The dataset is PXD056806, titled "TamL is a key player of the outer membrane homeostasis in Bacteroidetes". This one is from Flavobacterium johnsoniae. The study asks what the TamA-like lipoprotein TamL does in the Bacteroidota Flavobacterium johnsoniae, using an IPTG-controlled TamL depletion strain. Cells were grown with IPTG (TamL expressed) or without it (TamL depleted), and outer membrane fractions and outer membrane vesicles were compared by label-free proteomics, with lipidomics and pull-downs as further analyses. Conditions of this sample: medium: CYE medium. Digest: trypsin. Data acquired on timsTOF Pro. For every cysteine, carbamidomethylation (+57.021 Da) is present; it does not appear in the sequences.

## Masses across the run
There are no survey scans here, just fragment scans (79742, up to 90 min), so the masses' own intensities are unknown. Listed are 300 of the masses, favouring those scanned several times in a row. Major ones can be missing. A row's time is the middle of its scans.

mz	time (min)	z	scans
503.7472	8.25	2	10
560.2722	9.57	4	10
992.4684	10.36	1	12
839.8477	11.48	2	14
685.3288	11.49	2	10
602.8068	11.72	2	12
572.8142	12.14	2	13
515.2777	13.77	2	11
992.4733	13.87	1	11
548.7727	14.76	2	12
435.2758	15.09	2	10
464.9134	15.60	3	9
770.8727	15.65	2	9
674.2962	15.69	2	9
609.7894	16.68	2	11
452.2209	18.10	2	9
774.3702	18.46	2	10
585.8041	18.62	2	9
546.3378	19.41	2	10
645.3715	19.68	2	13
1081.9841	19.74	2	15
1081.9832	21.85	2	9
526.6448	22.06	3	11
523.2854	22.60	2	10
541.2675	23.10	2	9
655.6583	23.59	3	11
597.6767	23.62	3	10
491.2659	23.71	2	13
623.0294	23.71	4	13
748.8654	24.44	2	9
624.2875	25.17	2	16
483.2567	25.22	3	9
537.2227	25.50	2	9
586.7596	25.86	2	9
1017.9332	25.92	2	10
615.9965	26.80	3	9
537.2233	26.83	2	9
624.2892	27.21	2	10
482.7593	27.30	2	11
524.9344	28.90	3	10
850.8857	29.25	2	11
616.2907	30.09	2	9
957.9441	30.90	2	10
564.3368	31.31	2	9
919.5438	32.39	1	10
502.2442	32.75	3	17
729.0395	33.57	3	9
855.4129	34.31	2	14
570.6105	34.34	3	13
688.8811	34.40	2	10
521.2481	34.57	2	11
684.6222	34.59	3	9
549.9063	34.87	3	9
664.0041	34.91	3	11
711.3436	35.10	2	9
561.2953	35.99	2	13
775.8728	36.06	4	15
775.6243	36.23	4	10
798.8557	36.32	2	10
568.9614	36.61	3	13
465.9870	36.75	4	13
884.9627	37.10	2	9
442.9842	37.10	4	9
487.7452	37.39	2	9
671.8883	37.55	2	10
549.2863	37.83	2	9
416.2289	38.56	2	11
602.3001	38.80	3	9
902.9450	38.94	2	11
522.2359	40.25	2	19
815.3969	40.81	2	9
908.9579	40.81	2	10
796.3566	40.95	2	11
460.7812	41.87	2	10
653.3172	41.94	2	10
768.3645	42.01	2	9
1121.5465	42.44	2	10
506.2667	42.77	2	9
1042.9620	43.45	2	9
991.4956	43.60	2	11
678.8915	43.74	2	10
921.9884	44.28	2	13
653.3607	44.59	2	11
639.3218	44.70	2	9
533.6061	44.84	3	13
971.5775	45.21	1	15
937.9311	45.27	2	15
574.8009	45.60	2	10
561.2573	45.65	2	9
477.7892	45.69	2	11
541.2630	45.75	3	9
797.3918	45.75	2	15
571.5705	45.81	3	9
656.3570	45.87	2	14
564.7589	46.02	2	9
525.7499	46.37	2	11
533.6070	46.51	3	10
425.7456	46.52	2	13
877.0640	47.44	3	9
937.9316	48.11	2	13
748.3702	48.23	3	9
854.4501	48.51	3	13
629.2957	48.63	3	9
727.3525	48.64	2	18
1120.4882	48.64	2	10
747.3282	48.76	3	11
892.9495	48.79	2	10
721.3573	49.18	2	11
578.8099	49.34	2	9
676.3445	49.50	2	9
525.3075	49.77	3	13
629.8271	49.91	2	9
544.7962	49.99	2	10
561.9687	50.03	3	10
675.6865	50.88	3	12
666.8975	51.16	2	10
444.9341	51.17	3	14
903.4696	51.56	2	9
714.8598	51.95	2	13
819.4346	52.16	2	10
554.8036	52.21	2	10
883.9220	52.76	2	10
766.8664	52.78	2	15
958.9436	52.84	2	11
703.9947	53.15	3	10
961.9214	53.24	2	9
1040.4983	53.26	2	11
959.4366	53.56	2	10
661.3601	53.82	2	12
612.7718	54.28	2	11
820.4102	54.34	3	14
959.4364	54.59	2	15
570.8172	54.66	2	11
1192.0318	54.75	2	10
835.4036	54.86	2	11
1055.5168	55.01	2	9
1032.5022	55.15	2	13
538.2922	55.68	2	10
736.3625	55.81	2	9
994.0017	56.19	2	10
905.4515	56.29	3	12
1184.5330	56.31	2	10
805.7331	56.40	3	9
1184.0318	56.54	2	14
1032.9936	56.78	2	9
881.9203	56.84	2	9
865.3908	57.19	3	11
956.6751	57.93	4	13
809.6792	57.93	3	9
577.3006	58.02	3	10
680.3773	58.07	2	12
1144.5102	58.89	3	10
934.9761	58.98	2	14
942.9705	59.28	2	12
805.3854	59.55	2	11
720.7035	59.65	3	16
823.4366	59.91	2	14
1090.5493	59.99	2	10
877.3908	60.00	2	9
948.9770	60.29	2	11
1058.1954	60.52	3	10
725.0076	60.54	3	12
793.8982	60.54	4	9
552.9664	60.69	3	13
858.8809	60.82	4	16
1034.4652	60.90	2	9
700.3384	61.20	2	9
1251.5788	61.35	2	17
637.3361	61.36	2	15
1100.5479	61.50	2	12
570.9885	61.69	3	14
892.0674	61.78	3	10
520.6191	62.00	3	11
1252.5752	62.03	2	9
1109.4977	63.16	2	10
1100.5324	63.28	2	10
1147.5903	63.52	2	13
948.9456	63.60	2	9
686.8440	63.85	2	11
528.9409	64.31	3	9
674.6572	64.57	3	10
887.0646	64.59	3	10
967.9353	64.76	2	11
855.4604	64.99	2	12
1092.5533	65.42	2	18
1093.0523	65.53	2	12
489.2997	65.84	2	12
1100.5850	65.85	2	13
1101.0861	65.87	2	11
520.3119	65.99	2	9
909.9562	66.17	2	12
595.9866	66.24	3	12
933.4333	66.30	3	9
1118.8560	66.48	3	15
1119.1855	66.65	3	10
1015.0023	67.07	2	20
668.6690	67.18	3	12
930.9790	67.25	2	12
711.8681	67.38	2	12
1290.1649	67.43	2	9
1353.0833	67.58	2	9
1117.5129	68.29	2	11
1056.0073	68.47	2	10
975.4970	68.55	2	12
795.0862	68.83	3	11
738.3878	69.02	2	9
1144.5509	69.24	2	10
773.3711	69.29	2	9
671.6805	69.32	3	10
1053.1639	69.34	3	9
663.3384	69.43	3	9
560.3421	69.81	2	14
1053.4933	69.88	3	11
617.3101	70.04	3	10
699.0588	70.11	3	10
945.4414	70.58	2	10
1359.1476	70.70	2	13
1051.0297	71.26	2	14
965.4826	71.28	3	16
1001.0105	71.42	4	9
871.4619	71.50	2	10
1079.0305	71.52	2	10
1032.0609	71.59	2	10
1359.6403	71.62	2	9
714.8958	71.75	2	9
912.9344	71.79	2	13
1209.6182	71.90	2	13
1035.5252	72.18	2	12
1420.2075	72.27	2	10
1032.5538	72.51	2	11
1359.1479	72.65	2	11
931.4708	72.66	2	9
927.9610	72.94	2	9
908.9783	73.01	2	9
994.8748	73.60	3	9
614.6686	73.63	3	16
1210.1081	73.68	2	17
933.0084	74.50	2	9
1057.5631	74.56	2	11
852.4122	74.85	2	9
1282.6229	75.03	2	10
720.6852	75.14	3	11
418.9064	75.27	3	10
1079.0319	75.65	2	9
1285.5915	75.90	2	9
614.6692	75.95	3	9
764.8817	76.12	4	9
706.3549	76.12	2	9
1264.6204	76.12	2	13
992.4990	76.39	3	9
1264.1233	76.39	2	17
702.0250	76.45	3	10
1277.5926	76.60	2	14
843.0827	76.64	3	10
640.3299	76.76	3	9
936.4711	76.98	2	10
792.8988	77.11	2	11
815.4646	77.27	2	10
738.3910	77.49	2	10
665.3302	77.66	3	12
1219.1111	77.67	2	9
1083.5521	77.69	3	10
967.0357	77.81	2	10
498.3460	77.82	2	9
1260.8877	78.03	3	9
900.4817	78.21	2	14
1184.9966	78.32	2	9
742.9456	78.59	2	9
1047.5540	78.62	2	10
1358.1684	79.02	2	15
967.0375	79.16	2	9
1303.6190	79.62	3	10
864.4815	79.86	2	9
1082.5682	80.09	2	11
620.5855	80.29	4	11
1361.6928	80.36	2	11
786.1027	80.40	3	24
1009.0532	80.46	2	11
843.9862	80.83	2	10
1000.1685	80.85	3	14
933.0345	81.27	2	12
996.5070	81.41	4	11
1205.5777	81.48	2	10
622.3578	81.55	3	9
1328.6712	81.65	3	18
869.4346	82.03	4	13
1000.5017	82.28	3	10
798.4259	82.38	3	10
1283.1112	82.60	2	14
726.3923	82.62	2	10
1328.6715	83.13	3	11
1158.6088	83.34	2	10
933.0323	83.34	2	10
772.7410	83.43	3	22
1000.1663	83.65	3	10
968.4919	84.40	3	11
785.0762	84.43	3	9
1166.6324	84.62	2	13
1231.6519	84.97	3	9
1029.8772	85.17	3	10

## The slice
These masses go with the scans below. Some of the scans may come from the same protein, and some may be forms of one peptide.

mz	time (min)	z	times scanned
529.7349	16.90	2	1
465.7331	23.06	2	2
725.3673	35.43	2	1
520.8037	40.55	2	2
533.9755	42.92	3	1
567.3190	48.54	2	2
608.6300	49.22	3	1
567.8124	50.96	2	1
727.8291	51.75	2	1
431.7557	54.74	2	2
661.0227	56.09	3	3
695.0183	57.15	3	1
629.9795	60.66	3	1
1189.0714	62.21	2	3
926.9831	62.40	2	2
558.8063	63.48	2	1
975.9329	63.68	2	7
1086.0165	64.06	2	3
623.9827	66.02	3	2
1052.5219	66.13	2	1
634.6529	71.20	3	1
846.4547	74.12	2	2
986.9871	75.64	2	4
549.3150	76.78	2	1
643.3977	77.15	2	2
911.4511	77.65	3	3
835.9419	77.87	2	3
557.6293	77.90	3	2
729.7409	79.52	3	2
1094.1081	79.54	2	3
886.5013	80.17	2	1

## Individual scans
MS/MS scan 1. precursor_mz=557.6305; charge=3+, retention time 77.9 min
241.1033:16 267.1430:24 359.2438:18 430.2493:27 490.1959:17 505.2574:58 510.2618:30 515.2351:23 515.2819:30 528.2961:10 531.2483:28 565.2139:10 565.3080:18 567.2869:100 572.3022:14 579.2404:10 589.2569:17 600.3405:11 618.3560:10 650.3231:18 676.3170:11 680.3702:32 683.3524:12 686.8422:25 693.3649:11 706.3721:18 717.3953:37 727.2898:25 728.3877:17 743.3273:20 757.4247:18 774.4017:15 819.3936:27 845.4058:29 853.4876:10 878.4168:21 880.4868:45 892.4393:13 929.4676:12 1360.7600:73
Match: VGTTGDFISLLGTAYR
How sure: 90%
From: Endonuclease/exonuclease/phosphatase (Fjoh_0074, A5FNW0)
Labelled peaks: y4 at 510.2618, y5 at 567.2869, y6 at 680.3702, y8 at 880.4868, b6 at 531.2483, b9 at 878.4168

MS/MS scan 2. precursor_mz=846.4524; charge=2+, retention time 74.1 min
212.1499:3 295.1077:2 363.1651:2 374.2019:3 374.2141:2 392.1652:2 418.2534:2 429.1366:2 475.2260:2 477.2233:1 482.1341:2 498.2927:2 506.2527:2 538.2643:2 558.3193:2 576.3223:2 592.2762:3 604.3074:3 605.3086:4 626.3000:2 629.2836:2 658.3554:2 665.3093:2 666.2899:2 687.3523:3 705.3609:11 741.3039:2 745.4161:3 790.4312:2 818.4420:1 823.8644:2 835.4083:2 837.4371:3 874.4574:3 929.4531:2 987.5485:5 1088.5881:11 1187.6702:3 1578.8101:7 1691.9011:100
Match: LPYMVTLETNLNGVK
How sure: 99%
From: Endonuclease/exonuclease/phosphatase (Fjoh_0074, A5FNW0)
Labelled peaks: y7 at 745.4161, y8 at 874.4574, y9 at 987.5485, y10 at 1088.5881, y14 at 1578.8101, b3 at 374.2019, b5 at 604.3074, b6 at 705.3609, b7 at 818.4420, b6-18 at 687.3523, a5 at 576.3223, precursor-18^2 at 837.4371, precursor at 1691.9011, PYMVT internal at 592.2762

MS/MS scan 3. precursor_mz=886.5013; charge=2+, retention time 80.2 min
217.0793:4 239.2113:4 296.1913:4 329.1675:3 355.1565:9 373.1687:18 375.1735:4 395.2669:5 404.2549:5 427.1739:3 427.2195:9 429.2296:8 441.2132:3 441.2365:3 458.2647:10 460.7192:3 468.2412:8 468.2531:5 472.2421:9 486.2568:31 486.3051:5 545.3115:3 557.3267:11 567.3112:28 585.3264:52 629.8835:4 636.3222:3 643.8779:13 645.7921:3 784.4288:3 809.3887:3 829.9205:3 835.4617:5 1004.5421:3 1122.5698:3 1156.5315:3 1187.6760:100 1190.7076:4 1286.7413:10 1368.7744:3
Match: GDTVLVPAAINAFVLSGK
How sure: 90%
From: Phosphohexomutase (Fjoh_0266, A5FNC2)
Labelled peaks: y4 at 404.2549, y8 at 835.4617, y12 at 1187.6760, y13 at 1286.7413, y13^2 at 643.8779, b4 at 373.1687, b5 at 486.2568, b6 at 585.3264, b14 at 1368.7744, b4-18 at 355.1565, b5-18 at 468.2412, b6-18 at 567.3112, a5 at 458.2647, a6 at 557.3267

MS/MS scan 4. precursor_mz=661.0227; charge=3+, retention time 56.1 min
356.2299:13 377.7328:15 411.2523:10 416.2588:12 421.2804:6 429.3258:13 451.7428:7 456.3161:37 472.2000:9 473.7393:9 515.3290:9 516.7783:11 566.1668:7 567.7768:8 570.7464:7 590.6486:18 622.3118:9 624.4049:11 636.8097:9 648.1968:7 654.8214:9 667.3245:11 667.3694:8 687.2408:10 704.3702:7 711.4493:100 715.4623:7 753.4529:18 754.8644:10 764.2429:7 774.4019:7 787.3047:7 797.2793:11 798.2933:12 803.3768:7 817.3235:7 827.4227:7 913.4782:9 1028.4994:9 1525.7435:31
Match: KITLPAECDNQPVVQIR
How sure: 99%
From: Endonuclease/exonuclease/phosphatase (Fjoh_0074, A5FNW0)
Labelled peaks: y3 at 416.2588, y4 at 515.3290, y6 at 711.4493, y6^2 at 356.2299, y13 at 1525.7435, b4 at 456.3161, b6 at 624.4049, b7 at 753.4529, b8 at 913.4782, b9 at 1028.4994, y13-17^2 at 754.8644, b14-18^2 at 774.4019, PAECDN internal at 687.2408

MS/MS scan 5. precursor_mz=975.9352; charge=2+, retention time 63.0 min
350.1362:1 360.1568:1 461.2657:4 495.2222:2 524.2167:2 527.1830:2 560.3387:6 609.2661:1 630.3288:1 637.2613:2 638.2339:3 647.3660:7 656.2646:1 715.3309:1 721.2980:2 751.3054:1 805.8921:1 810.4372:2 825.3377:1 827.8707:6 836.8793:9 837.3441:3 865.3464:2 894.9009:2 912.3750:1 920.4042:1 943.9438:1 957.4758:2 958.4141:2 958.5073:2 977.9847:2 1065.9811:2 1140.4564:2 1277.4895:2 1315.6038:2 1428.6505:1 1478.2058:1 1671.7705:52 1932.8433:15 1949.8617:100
Match: unassigned
Seems to contain ions of: YDPFNNNQM(ox)YSVNSIK [z=2] - y5 at 560.3387, b5 at 637.2613, b6 at 751.3054, y7 at 810.4372, b7 at 865.3464, y8 at 957.4758, y14 at 1671.7705

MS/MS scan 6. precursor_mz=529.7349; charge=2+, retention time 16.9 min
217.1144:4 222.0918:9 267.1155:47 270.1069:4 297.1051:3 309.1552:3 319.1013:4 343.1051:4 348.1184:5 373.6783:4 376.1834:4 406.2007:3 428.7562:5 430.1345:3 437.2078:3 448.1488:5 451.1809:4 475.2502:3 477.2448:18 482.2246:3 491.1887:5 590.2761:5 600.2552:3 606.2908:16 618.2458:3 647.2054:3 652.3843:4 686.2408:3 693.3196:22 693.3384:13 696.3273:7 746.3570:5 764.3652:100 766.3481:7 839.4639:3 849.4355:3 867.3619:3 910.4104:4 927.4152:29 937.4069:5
Match: MYASEACVK
How sure: 99%
From: Cyclohex-1-ene-1-carbonyl-CoA dehydrogenase (SAMN05444388_11358, A0A1M5U932)
Labelled peaks: y4 at 477.2448, y5 at 606.2908, y6 at 693.3196, y7 at 764.3652, y8 at 927.4152, y7-18 at 746.3570, y7-18^2 at 373.6783, y8-17 at 910.4104, a2 at 267.1155, SEAC internal at 448.1488, YASE internal at 451.1809

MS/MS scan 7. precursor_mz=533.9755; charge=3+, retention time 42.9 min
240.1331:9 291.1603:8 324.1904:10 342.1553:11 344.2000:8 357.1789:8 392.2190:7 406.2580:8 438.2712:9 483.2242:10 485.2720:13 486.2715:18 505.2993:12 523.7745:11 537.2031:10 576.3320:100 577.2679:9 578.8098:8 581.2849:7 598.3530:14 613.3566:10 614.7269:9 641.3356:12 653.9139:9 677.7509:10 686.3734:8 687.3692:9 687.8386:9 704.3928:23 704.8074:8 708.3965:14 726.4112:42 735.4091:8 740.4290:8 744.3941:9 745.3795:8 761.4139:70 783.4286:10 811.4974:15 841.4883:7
Match: IQKGEGLIGQAITSGK
How sure: 90%
From: histidine kinase (Fjoh_3354, A5FEK4)
Labelled peaks: y4 at 392.2190, y5 at 505.2993, y6 at 576.3320, y7 at 704.3928, y8 at 761.4139, b7 at 726.4112, y7-18 at 686.3734, y7-17 at 687.3692, y8-17 at 744.3941, y12-17^2 at 578.8098, y15-17^2 at 735.4091, b7-18 at 708.3965, GEGL internal at 357.1789

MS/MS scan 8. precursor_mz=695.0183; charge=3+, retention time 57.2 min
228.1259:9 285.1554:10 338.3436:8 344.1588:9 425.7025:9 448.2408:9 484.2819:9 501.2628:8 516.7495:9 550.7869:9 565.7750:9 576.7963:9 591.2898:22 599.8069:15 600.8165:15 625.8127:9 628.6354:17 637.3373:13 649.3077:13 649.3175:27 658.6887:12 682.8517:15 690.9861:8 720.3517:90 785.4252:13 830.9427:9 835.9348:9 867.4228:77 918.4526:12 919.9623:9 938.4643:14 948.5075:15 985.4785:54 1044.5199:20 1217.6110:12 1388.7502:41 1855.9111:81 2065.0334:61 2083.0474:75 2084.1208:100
Match: INADEKLPYTAFANSDSVK
How sure: 90%
From: Peptidase, subfamily S1B unassigned peptidases (Fjoh_0019, A5FP10)
Labelled peaks: y4 at 448.2408, y6 at 649.3175, y7 at 720.3517, y8 at 867.4228, y9 at 938.4643, y17 at 1855.9111, y18^2 at 985.4785, y8-17^2 at 425.7025, b11-18^2 at 599.8069, precursor at 2083.0474

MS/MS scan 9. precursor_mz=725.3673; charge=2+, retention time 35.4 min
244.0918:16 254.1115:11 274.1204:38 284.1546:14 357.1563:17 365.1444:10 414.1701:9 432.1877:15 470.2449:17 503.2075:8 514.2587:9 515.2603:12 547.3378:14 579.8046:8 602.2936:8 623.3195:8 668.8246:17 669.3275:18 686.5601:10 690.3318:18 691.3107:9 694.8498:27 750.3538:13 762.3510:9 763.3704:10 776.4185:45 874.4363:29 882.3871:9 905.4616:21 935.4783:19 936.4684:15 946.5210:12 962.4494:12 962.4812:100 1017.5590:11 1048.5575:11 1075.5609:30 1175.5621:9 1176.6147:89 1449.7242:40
Match: LCTIGEGTTEIQK
How sure: 99%
From: Cyclohex-1-ene-1-carbonyl-CoA dehydrogenase (SAMN05444388_11358, A0A1M5U932)
Labelled peaks: y7 at 776.4185, y8 at 905.4616, y9 at 962.4812, y10 at 1075.5609, y11 at 1176.6147, y12^2 at 668.8246, b2 at 274.1204, b11 at 1175.5621, y11-18^2 at 579.8046, b3-18 at 357.1563, b4-18 at 470.2449, precursor at 1449.7242, GEG internal at 244.0918, y12^2+i at 669.3275

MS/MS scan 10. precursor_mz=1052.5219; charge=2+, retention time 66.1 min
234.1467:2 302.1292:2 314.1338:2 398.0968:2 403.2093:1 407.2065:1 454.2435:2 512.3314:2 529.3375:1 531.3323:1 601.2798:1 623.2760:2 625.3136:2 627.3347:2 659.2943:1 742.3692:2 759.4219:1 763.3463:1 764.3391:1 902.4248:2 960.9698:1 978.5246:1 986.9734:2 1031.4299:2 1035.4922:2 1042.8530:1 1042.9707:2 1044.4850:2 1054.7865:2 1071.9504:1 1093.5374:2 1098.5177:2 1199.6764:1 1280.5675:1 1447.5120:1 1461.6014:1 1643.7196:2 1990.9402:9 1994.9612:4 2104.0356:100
Match: IPPTDFTEIDSETEPVVSK
How sure: 60%
From: histidine kinase (Fjoh_3354, A5FEK4), if the peptide is right
Labelled peaks: y2 at 234.1467, y5 at 529.3375, y7 at 759.4219, y18 at 1990.9402, y18-18^2 at 986.9734, precursor at 2104.0356

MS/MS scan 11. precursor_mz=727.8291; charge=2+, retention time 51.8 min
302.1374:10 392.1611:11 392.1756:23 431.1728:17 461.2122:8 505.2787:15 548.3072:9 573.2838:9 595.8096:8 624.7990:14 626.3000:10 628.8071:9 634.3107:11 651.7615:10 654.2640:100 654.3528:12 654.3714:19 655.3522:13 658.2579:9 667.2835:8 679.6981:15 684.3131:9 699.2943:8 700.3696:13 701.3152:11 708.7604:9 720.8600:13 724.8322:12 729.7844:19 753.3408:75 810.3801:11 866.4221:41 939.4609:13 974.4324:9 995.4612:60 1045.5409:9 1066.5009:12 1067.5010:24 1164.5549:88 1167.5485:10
Match: ASETAELVFDGCR
How sure: 99%
From: Cyclohex-1-ene-1-carbonyl-CoA dehydrogenase (SAMN05444388_11358, A0A1M5U932)
Labelled peaks: y3 at 392.1756, y5 at 654.2640, y6 at 753.3408, y7 at 866.4221, y8 at 995.4612, y9 at 1066.5009, y10 at 1167.5485, b7-18 at 684.3131, ETA internal at 302.1374

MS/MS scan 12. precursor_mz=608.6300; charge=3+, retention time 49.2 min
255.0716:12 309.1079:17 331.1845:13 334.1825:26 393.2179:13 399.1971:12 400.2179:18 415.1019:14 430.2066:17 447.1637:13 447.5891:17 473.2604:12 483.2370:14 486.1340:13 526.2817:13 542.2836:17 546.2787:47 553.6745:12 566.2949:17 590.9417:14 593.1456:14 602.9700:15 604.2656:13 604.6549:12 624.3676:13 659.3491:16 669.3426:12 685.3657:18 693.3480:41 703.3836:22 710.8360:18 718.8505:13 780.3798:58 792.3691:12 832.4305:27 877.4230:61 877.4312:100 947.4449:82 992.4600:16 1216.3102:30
Match: KCVLTTEDPSFFSHR
How sure: 99%
From: Transglycosylase (SAMN05444388_10821, A0A1M5R6H7)
Labelled peaks: y4 at 546.2787, y5 at 693.3480, y6 at 780.3798, y7 at 877.4312, y8 at 992.4600, y12^2 at 718.8505, b6 at 703.3836, b7 at 832.4305, b8 at 947.4449, b6-18 at 685.3657

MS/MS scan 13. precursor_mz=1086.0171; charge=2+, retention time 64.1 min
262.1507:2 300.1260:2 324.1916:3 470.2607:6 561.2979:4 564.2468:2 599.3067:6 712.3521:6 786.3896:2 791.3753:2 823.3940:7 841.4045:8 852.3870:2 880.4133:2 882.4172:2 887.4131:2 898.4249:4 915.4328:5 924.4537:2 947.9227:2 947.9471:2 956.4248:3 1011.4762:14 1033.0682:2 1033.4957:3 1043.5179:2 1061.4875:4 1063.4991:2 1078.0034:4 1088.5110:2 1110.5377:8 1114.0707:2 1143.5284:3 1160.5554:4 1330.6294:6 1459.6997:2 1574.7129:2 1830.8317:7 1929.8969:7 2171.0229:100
Match: ELVQENQGYVSTDFDAISR
How sure: 99%
From: Phosphoglycerol transferase MdoB (SAMN05444388_1256, A0A1M6Y1X4)
Labelled peaks: y2 at 262.1507, y5 at 561.2979, y7 at 823.3940, y9 at 1011.4762, y10 at 1110.5377, y12 at 1330.6294, b4 at 470.2607, b5 at 599.3067, b7 at 841.4045, b8 at 898.4249, b9 at 1061.4875, b10 at 1160.5554, b3-18 at 324.1916, b8-18 at 880.4133, b10-17 at 1143.5284, a9 at 1033.4957, precursor at 2171.0229

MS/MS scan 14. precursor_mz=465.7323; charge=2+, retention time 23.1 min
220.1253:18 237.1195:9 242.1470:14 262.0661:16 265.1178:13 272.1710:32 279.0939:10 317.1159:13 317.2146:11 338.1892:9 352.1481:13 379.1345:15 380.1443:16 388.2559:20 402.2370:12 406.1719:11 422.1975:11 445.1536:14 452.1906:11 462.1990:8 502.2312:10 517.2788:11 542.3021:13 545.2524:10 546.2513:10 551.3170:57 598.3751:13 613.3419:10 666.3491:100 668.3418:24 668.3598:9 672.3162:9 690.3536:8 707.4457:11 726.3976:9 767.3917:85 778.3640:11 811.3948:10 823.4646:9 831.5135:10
Match: YTDYALGK
How sure: 99%
From: Phosphoglycerol transferase MdoB (SAMN05444388_1256, A0A1M6Y1X4)
Labelled peaks: y3 at 317.2146, y4 at 388.2559, y5 at 551.3170, y6 at 666.3491, y7 at 767.3917, b2 at 265.1178, b3 at 380.1443, a2 at 237.1195, a3 at 352.1481, ALG internal at 242.1470

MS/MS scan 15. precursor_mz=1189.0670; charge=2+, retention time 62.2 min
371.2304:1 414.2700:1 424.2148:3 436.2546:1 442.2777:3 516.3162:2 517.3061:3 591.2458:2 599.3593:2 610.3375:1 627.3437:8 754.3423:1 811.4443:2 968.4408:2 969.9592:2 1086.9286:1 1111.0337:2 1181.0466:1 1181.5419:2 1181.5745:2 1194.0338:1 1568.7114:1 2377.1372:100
Match: ASVIAGQPSSYQSFVTDTNNYK
How sure: 90%
From: Endonuclease/exonuclease/phosphatase (Fjoh_0074, A5FNW0)
Labelled peaks: y3 at 424.2148, y6 at 754.3423, y17^2 at 968.4408, b4 at 371.2304, b7 at 627.3437, b9 at 811.4443, precursor at 2377.1372

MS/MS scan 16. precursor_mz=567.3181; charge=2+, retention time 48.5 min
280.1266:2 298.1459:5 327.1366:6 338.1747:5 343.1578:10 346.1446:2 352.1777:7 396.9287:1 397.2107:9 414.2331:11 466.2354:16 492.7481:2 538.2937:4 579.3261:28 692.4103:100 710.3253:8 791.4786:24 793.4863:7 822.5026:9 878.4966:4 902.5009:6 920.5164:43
Match: VNEVILQYR
How sure: 99%
From: Endonuclease/exonuclease/phosphatase (Fjoh_0074, A5FNW0)
Labelled peaks: y3 at 466.2354, y4 at 579.3261, y5 at 692.4103, y6 at 791.4786, y7 at 920.5164, b3 at 343.1578, y7-18 at 902.5009, b5-17 at 538.2937

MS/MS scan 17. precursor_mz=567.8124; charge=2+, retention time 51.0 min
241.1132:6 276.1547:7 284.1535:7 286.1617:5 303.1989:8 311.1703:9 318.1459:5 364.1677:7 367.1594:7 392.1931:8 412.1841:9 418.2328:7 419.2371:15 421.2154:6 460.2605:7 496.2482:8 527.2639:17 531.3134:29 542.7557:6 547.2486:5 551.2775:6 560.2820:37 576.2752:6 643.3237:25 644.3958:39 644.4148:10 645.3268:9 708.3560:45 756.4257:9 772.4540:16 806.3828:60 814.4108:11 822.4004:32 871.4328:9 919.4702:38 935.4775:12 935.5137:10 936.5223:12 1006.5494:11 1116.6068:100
Match: QAYQILDGVK
How sure: 99%
From: histidine kinase (Fjoh_3354, A5FEK4)
Labelled peaks: y3 at 303.1989, y4 at 418.2328, y5 at 531.3134, y6 at 644.3958, y7 at 772.4540, y8 at 935.5137, y9 at 1006.5494, b7-18 at 814.4108, b8-18 at 871.4328
Further peaks fit a co-eluting peptide: NSLNFGLDEK [z=2] - y2 at 276.1547, b5 at 576.2752, y6 at 708.3560, y7 at 822.4004, y8 at 935.4775

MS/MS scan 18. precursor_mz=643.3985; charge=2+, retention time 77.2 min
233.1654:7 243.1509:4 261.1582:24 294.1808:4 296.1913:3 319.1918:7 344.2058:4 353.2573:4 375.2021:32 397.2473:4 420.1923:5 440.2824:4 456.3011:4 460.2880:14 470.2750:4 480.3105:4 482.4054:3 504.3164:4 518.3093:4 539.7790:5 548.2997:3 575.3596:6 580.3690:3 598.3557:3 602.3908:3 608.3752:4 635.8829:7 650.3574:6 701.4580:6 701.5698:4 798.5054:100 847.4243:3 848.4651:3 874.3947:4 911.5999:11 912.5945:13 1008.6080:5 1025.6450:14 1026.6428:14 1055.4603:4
Match: FLNLPVIAVTAK
How sure: 99%
From: histidine kinase (Fjoh_3354, A5FEK4)
Labelled peaks: y3 at 319.1918, y6 at 602.3908, y7 at 701.4580, y8 at 798.5054, y9 at 911.5999, y9^2 at 456.3011, y10 at 1025.6450, b2 at 261.1582, b3 at 375.2021, y10-17 at 1008.6080, y10-18^2 at 504.3164, b2-18 at 243.1509, b4-18 at 470.2750, a2 at 233.1654, y10+i at 1026.6428

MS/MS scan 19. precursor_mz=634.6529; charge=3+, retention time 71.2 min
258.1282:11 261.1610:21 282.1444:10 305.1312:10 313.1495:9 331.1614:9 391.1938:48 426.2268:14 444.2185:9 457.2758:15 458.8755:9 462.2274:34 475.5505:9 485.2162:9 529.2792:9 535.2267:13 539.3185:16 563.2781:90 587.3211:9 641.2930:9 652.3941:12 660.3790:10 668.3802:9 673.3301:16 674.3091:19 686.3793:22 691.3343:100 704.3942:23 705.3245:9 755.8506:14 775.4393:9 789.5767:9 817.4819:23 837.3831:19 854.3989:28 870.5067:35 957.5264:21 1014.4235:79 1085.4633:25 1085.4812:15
Match: FLITQTIACYQTASER
How sure: 99%
From: Phosphoglycerol transferase MdoB (SAMN05444388_1256, A0A1M6Y1X4)
Labelled peaks: y3 at 391.1938, y4 at 462.2274, y5 at 563.2781, y5^2 at 282.1444, y6 at 691.3343, y7 at 854.3989, y8 at 1014.4235, y9 at 1085.4633, b2 at 261.1610, b6 at 704.3942, b7 at 817.4819, y4-18 at 444.2185, y6-18 at 673.3301, y6-17 at 674.3091, y7-17 at 837.3831, y11-18^2 at 641.2930, y12-18^2 at 705.3245, y13-18^2 at 755.8506, b4-18 at 457.2758, b6-18 at 686.3793, b8-18 at 870.5067, TQT-18 internal at 313.1495, TQT internal at 331.1614

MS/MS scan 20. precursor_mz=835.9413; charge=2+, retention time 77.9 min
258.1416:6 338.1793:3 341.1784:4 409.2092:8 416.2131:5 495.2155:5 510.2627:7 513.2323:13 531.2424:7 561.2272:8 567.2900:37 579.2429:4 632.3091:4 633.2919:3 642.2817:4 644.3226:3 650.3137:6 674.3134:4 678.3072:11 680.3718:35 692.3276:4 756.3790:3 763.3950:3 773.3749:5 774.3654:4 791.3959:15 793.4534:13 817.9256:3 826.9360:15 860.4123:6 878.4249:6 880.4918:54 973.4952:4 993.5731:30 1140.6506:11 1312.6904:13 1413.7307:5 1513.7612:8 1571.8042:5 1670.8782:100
The same neutral mass as scan 1, in a different charge state and at about the same time. Recurring here: that scan's b6, b9, y4, y5, y6 and y8.
Match: VGTTGDFISLLGTAYR
How sure: 99%
From: Endonuclease/exonuclease/phosphatase (Fjoh_0074, A5FNW0)
Labelled peaks: y2 at 338.1793, y4 at 510.2627, y5 at 567.2900, y6 at 680.3718, y7 at 793.4534, y8 at 880.4918, y9 at 993.5731, y10 at 1140.6506, y12 at 1312.6904, y13 at 1413.7307, y15 at 1571.8042, b3 at 258.1416, b5 at 416.2131, b6 at 531.2424, b7 at 678.3072, b8 at 791.3959, b9 at 878.4249, b4-18 at 341.1784, b6-18 at 513.2323, b8-18 at 773.3749, b9-18 at 860.4123, b10-18 at 973.4952, a7 at 650.3137, a8 at 763.3950, precursor-18^2 at 826.9360, precursor at 1670.8782

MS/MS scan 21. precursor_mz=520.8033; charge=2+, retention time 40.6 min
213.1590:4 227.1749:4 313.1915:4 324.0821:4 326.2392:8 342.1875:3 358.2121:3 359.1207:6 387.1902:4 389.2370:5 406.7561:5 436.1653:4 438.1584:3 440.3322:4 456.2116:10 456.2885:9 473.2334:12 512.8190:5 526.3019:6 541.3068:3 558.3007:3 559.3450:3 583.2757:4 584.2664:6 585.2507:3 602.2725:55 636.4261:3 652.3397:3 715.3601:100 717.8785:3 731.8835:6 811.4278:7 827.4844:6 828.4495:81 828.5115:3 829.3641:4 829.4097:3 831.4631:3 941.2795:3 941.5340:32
Match: VLIIEDNPK
How sure: 99%
From: histidine kinase (Fjoh_3354, A5FEK4)
Labelled peaks: y3 at 358.2121, y4 at 473.2334, y5 at 602.2725, y6 at 715.3601, y7 at 828.4495, y8 at 941.5340, b2 at 213.1590, b3 at 326.2392, y4-17 at 456.2116, y5-18 at 584.2664, y5-17 at 585.2507, y7-17 at 811.4278, LI internal at 227.1749, EDN internal at 359.1207

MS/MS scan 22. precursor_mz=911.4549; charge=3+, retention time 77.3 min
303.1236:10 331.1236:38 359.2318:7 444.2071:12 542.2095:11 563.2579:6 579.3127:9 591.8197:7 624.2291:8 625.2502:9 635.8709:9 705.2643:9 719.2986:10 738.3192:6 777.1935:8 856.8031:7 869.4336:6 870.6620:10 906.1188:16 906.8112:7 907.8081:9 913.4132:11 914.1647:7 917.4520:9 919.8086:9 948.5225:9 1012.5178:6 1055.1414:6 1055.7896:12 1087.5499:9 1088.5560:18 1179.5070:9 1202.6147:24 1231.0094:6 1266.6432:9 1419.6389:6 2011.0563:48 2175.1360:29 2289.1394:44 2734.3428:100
Match: SNELDYDTFYLTLPQHSAYTILK
How sure: 90%
From: Phosphoglycerol transferase MdoB (SAMN05444388_1256, A0A1M6Y1X4)
Labelled peaks: y10^2 at 579.3127, y11^2 at 635.8709, y16^2 at 948.5225, y17 at 2011.0563, y18^2 at 1087.5499, y19 at 2289.1394, b3 at 331.1236, b4 at 444.2071, b5-17 at 542.2095, b6-17 at 705.2643

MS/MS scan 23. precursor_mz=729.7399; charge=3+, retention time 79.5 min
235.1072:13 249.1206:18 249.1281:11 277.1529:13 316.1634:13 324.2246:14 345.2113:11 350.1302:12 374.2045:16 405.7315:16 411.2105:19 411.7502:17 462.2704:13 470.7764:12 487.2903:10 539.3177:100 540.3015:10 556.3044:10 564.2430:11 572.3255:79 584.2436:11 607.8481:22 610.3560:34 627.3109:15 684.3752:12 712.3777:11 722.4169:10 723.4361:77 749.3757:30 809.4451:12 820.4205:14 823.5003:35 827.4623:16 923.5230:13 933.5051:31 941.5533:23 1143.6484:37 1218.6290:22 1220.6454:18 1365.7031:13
Match: LVTNQGTILYDFVIAPPTPK
How sure: 90%
From: IPT/TIG domain-containing protein (SAMN05444388_102527, A0A1M5JIB8)
Labelled peaks: y3 at 345.2113, y5 at 539.3177, y6 at 610.3560, y7 at 723.4361, y8^2 at 411.7502, b5 at 556.3044, b8 at 827.4623, b11 at 1218.6290, b12 at 1365.7031, b8-18 at 809.4451, b9-17 at 923.5230

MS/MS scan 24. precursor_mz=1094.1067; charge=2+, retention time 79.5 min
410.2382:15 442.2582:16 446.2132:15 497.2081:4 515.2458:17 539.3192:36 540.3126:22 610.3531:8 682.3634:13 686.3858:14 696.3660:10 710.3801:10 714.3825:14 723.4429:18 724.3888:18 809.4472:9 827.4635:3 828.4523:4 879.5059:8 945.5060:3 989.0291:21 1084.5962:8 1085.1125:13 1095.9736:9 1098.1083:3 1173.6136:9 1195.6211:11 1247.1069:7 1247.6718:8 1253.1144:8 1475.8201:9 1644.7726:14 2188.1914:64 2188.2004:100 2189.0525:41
Same neutral mass as scan 23, in a different charge state and at about the same time. The peaks in common include that scan's b8, y5, y6 and y7.
Match: LVTNQGTILYDFVIAPPTPK
How sure: 90%
From: IPT/TIG domain-containing protein (SAMN05444388_102527, A0A1M5JIB8)
Labelled peaks: y4 at 442.2582, y5 at 539.3192, y6 at 610.3531, y7 at 723.4429, y10 at 1084.5962, y11 at 1247.6718, b7 at 714.3825, b8 at 827.4635, b4-18 at 410.2382, b7-18 at 696.3660, b8-18 at 809.4472, a7 at 686.3858, precursor-18^2 at 1085.1125

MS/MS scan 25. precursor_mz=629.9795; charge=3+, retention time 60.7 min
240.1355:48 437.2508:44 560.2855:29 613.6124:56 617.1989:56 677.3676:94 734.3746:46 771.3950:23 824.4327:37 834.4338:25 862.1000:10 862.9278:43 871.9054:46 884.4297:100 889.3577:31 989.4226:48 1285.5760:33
Match: YGEADLNKLNGEFVYR
How sure: 90%
From: Transglycosylase (SAMN05444388_10821, A0A1M5R6H7)
Labelled peaks: y3 at 437.2508, y7 at 884.4297, y12^2 at 734.3746, y14^2 at 834.4338, y15^2 at 862.9278

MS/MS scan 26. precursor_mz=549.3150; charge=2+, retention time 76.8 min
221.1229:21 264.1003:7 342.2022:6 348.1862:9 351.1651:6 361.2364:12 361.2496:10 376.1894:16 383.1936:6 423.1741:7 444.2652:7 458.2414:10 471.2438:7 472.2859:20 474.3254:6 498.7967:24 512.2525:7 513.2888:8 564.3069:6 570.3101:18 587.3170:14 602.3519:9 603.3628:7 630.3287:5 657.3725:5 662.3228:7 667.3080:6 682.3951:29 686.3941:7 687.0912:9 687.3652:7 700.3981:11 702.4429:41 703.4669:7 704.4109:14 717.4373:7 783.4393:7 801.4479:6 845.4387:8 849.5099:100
Match: TFFDIIITK
How sure: 98%
From: N-acetyltransferase domain-containing protein (SAMN05444388_102231, A0A1M5IS89)
Labelled peaks: y3 at 361.2496, y4 at 474.3254, y6 at 702.4429, y7 at 849.5099, y8^2 at 498.7967, DII internal at 342.2022, FDI internal at 376.1894

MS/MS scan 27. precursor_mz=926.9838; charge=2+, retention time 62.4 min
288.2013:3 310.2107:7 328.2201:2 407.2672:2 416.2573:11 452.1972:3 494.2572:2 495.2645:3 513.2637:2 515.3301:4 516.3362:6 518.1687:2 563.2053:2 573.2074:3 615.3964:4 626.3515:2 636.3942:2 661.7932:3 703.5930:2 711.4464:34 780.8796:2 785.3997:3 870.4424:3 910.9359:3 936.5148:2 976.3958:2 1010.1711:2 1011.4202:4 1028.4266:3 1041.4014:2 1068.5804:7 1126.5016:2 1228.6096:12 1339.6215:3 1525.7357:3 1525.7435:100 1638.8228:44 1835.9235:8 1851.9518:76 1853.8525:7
Relative to scan 4, the neutral mass is about 128.09 Da lighter. The peaks in common include that scan's y3, y4, y6 and y13. Moved by the same mass: that scan's b4 to 328.2201 (b3 here).
Match: ITLPAECDNQPVVQIR
How sure: 99%
From: Endonuclease/exonuclease/phosphatase (Fjoh_0074, A5FNW0)
Labelled peaks: y2 at 288.2013, y3 at 416.2573, y4 at 515.3301, y6 at 711.4464, y9 at 1068.5804, y10 at 1228.6096, y13 at 1525.7435, y14 at 1638.8228, y15^2 at 870.4424, b3 at 328.2201, y8-17 at 936.5148, y11-18 at 1339.6215, b3-18 at 310.2107, b4-18 at 407.2672, CDNQ internal at 518.1687

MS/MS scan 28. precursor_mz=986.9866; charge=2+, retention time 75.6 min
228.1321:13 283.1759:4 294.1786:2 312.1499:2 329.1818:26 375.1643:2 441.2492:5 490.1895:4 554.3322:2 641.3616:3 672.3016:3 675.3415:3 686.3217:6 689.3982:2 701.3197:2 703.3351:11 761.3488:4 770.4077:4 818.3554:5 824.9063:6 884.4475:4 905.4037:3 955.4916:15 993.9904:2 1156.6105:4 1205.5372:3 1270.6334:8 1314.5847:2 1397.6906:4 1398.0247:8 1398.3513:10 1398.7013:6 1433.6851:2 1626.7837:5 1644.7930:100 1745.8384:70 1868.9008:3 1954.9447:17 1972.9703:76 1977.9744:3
Match: NITPNYDSLANESIFFK
How sure: 99%
From: Phosphoglycerol transferase MdoB (SAMN05444388_1256, A0A1M6Y1X4)
Labelled peaks: y2 at 294.1786, y3 at 441.2492, y4 at 554.3322, y5 at 641.3616, y6 at 770.4077, y7 at 884.4475, y8 at 955.4916, y11 at 1270.6334, y12 at 1433.6851, y14 at 1644.7930, y15 at 1745.8384, b2 at 228.1321, b3 at 329.1818, b6 at 703.3351, b7 at 818.3554, b8 at 905.4037, y14-18 at 1626.7837, b3-17 at 312.1499, b6-17 at 686.3217, b12-18 at 1314.5847, a6 at 675.3415, precursor at 1972.9703, PNY internal at 375.1643, PNYD internal at 490.1895

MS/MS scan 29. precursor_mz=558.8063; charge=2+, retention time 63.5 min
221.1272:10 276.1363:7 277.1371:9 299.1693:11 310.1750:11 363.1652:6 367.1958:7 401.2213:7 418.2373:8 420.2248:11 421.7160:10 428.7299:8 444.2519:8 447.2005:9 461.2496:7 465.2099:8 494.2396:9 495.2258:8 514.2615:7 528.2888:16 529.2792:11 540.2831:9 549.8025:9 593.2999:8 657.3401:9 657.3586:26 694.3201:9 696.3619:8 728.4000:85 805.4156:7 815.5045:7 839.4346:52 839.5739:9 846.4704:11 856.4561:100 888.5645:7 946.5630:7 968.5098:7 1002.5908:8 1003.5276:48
Match: IFQAVFTYK
How sure: 99%
From: Phosphoglycerol transferase MdoB (SAMN05444388_1256, A0A1M6Y1X4)
Labelled peaks: y2 at 310.1750, y5 at 657.3586, y6 at 728.4000, y7 at 856.4561, y7^2 at 428.7299, y8 at 1003.5276, y4-18 at 540.2831, y7-17 at 839.4346, y7-17^2 at 420.2248, precursor-18^2 at 549.8025, FQ internal at 276.1363, QAV internal at 299.1693

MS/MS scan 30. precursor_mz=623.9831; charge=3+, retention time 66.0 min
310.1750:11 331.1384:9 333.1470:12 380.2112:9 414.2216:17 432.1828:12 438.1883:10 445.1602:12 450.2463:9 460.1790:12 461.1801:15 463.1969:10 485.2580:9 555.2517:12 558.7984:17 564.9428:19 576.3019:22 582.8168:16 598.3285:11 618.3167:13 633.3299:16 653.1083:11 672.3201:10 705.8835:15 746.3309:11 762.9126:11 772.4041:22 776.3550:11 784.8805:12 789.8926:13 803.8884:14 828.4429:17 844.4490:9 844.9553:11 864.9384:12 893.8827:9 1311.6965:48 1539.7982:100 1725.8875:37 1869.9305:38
Match: SGWEVLEELKNHAETK
How sure: 90%
From: histidine kinase (Fjoh_3354, A5FEK4)
Labelled peaks: y7^2 at 414.2216, y11 at 1311.6965, y12^2 at 705.8835, y13 at 1539.7982, y14 at 1725.8875, b3 at 331.1384, b4 at 460.1790, precursor-17^3 at 618.3167, precursor at 1869.9305, LEEL internal at 485.2580

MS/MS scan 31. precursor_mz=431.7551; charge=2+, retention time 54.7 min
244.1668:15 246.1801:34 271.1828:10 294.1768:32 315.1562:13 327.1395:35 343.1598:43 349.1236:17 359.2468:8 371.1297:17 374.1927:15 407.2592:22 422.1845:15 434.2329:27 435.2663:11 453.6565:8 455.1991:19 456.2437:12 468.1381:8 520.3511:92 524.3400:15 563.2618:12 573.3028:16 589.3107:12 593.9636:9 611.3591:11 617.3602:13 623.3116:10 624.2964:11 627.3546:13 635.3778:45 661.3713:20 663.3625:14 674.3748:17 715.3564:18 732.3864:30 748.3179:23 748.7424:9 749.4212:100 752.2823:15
Match: INDILFK
How sure: 99%
From: N-acetyltransferase domain-containing protein (SAMN05444388_102231, A0A1M5IS89)
Labelled peaks: y2 at 294.1768, y3 at 407.2592, y4 at 520.3511, y5 at 635.3778, y6 at 749.4212, b3 at 343.1598, b4 at 456.2437, y5-18 at 617.3602, y6-17 at 732.3864

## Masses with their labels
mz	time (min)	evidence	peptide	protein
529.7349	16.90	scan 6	MYASEACVK	Cyclohex-1-ene-1-carbonyl-CoA dehydrogenase (A0A1M5U932)
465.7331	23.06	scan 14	YTDYALGK	Phosphoglycerol transferase MdoB (A0A1M6Y1X4)
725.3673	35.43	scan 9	LCTIGEGTTEIQK	Cyclohex-1-ene-1-carbonyl-CoA dehydrogenase (A0A1M5U932)
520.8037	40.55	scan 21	VLIIEDNPK	histidine kinase (A5FEK4)
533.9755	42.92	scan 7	IQKGEGLIGQAITSGK	histidine kinase (A5FEK4)
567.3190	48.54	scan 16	VNEVILQYR	Endonuclease/exonuclease/phosphatase (A5FNW0)
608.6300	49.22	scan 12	KCVLTTEDPSFFSHR	Transglycosylase (A0A1M5R6H7)
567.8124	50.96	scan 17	QAYQILDGVK	histidine kinase (A5FEK4)
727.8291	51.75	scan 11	ASETAELVFDGCR	Cyclohex-1-ene-1-carbonyl-CoA dehydrogenase (A0A1M5U932)
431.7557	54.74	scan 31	INDILFK	N-acetyltransferase domain-containing protein (A0A1M5IS89)
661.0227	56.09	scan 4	KITLPAECDNQPVVQIR	Endonuclease/exonuclease/phosphatase (A5FNW0)
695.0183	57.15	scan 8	INADEKLPYTAFANSDSVK	Peptidase, subfamily S1B unassigned peptidases (A5FP10)
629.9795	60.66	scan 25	YGEADLNKLNGEFVYR	Transglycosylase (A0A1M5R6H7)
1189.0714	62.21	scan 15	ASVIAGQPSSYQSFVTDTNNYK	Endonuclease/exonuclease/phosphatase (A5FNW0)
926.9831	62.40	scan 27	ITLPAECDNQPVVQIR	Endonuclease/exonuclease/phosphatase (A5FNW0)
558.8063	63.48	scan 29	IFQAVFTYK	Phosphoglycerol transferase MdoB (A0A1M6Y1X4)
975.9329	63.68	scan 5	unlabelled	-
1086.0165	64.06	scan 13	ELVQENQGYVSTDFDAISR	Phosphoglycerol transferase MdoB (A0A1M6Y1X4)
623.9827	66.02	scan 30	SGWEVLEELKNHAETK	histidine kinase (A5FEK4)
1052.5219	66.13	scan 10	IPPTDFTEIDSETEPVVSK (uncertain)	histidine kinase (A5FEK4), if the peptide is right
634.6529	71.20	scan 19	FLITQTIACYQTASER	Phosphoglycerol transferase MdoB (A0A1M6Y1X4)
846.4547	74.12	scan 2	LPYMVTLETNLNGVK	Endonuclease/exonuclease/phosphatase (A5FNW0)
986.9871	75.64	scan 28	NITPNYDSLANESIFFK	Phosphoglycerol transferase MdoB (A0A1M6Y1X4)
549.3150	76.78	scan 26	TFFDIIITK	N-acetyltransferase domain-containing protein (A0A1M5IS89)
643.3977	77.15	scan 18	FLNLPVIAVTAK	histidine kinase (A5FEK4)
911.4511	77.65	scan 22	SNELDYDTFYLTLPQHSAYTILK	Phosphoglycerol transferase MdoB (A0A1M6Y1X4)
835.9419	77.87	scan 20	VGTTGDFISLLGTAYR	Endonuclease/exonuclease/phosphatase (A5FNW0)
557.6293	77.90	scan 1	VGTTGDFISLLGTAYR	Endonuclease/exonuclease/phosphatase (A5FNW0)
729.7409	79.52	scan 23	LVTNQGTILYDFVIAPPTPK	IPT/TIG domain-containing protein (A0A1M5JIB8)
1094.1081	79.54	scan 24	LVTNQGTILYDFVIAPPTPK	IPT/TIG domain-containing protein (A0A1M5JIB8)
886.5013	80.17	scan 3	GDTVLVPAAINAFVLSGK	Phosphohexomutase (A5FNC2)

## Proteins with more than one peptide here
- Scans 1, 2, 4, 15, 16, 20 and 27: 6 peptides of Endonuclease/exonuclease/phosphatase (Fjoh_0074, A5FNW0). These scans cover residues 144-168, 189-205, 876-890 and 946-967 of its 1133 residues.
- Scans 6, 9 and 11: 3 peptides of Cyclohex-1-ene-1-carbonyl-CoA dehydrogenase (SAMN05444388_11358, A0A1M5U932). These scans cover residues 206-218, 321-329 and 358-370 of its 380 residues.
- Scans 7, 17, 18, 21 and 30: 5 peptides of histidine kinase (Fjoh_3354, A5FEK4). These scans cover residues 344-359, 855-870, 922-930, 977-986 and 1139-1150 of its 1189 residues. Scan 10 may belong here too.
- Scans 12 and 25: 2 peptides of Transglycosylase (SAMN05444388_10821, A0A1M5R6H7). These scans cover residues 402-417 and 449-463 of its 655 residues.
- Scans 13, 14, 19, 22, 28 and 29: 6 peptides of Phosphoglycerol transferase MdoB (SAMN05444388_1256, A0A1M6Y1X4). These scans cover residues 164-172, 226-248, 250-268, 303-319, 483-490 and 630-645 of its 656 residues.
- Scans 26 and 31: 2 peptides of N-acetyltransferase domain-containing protein (SAMN05444388_102231, A0A1M5IS89). These scans cover residues 56-64 and 151-157 of its 172 residues.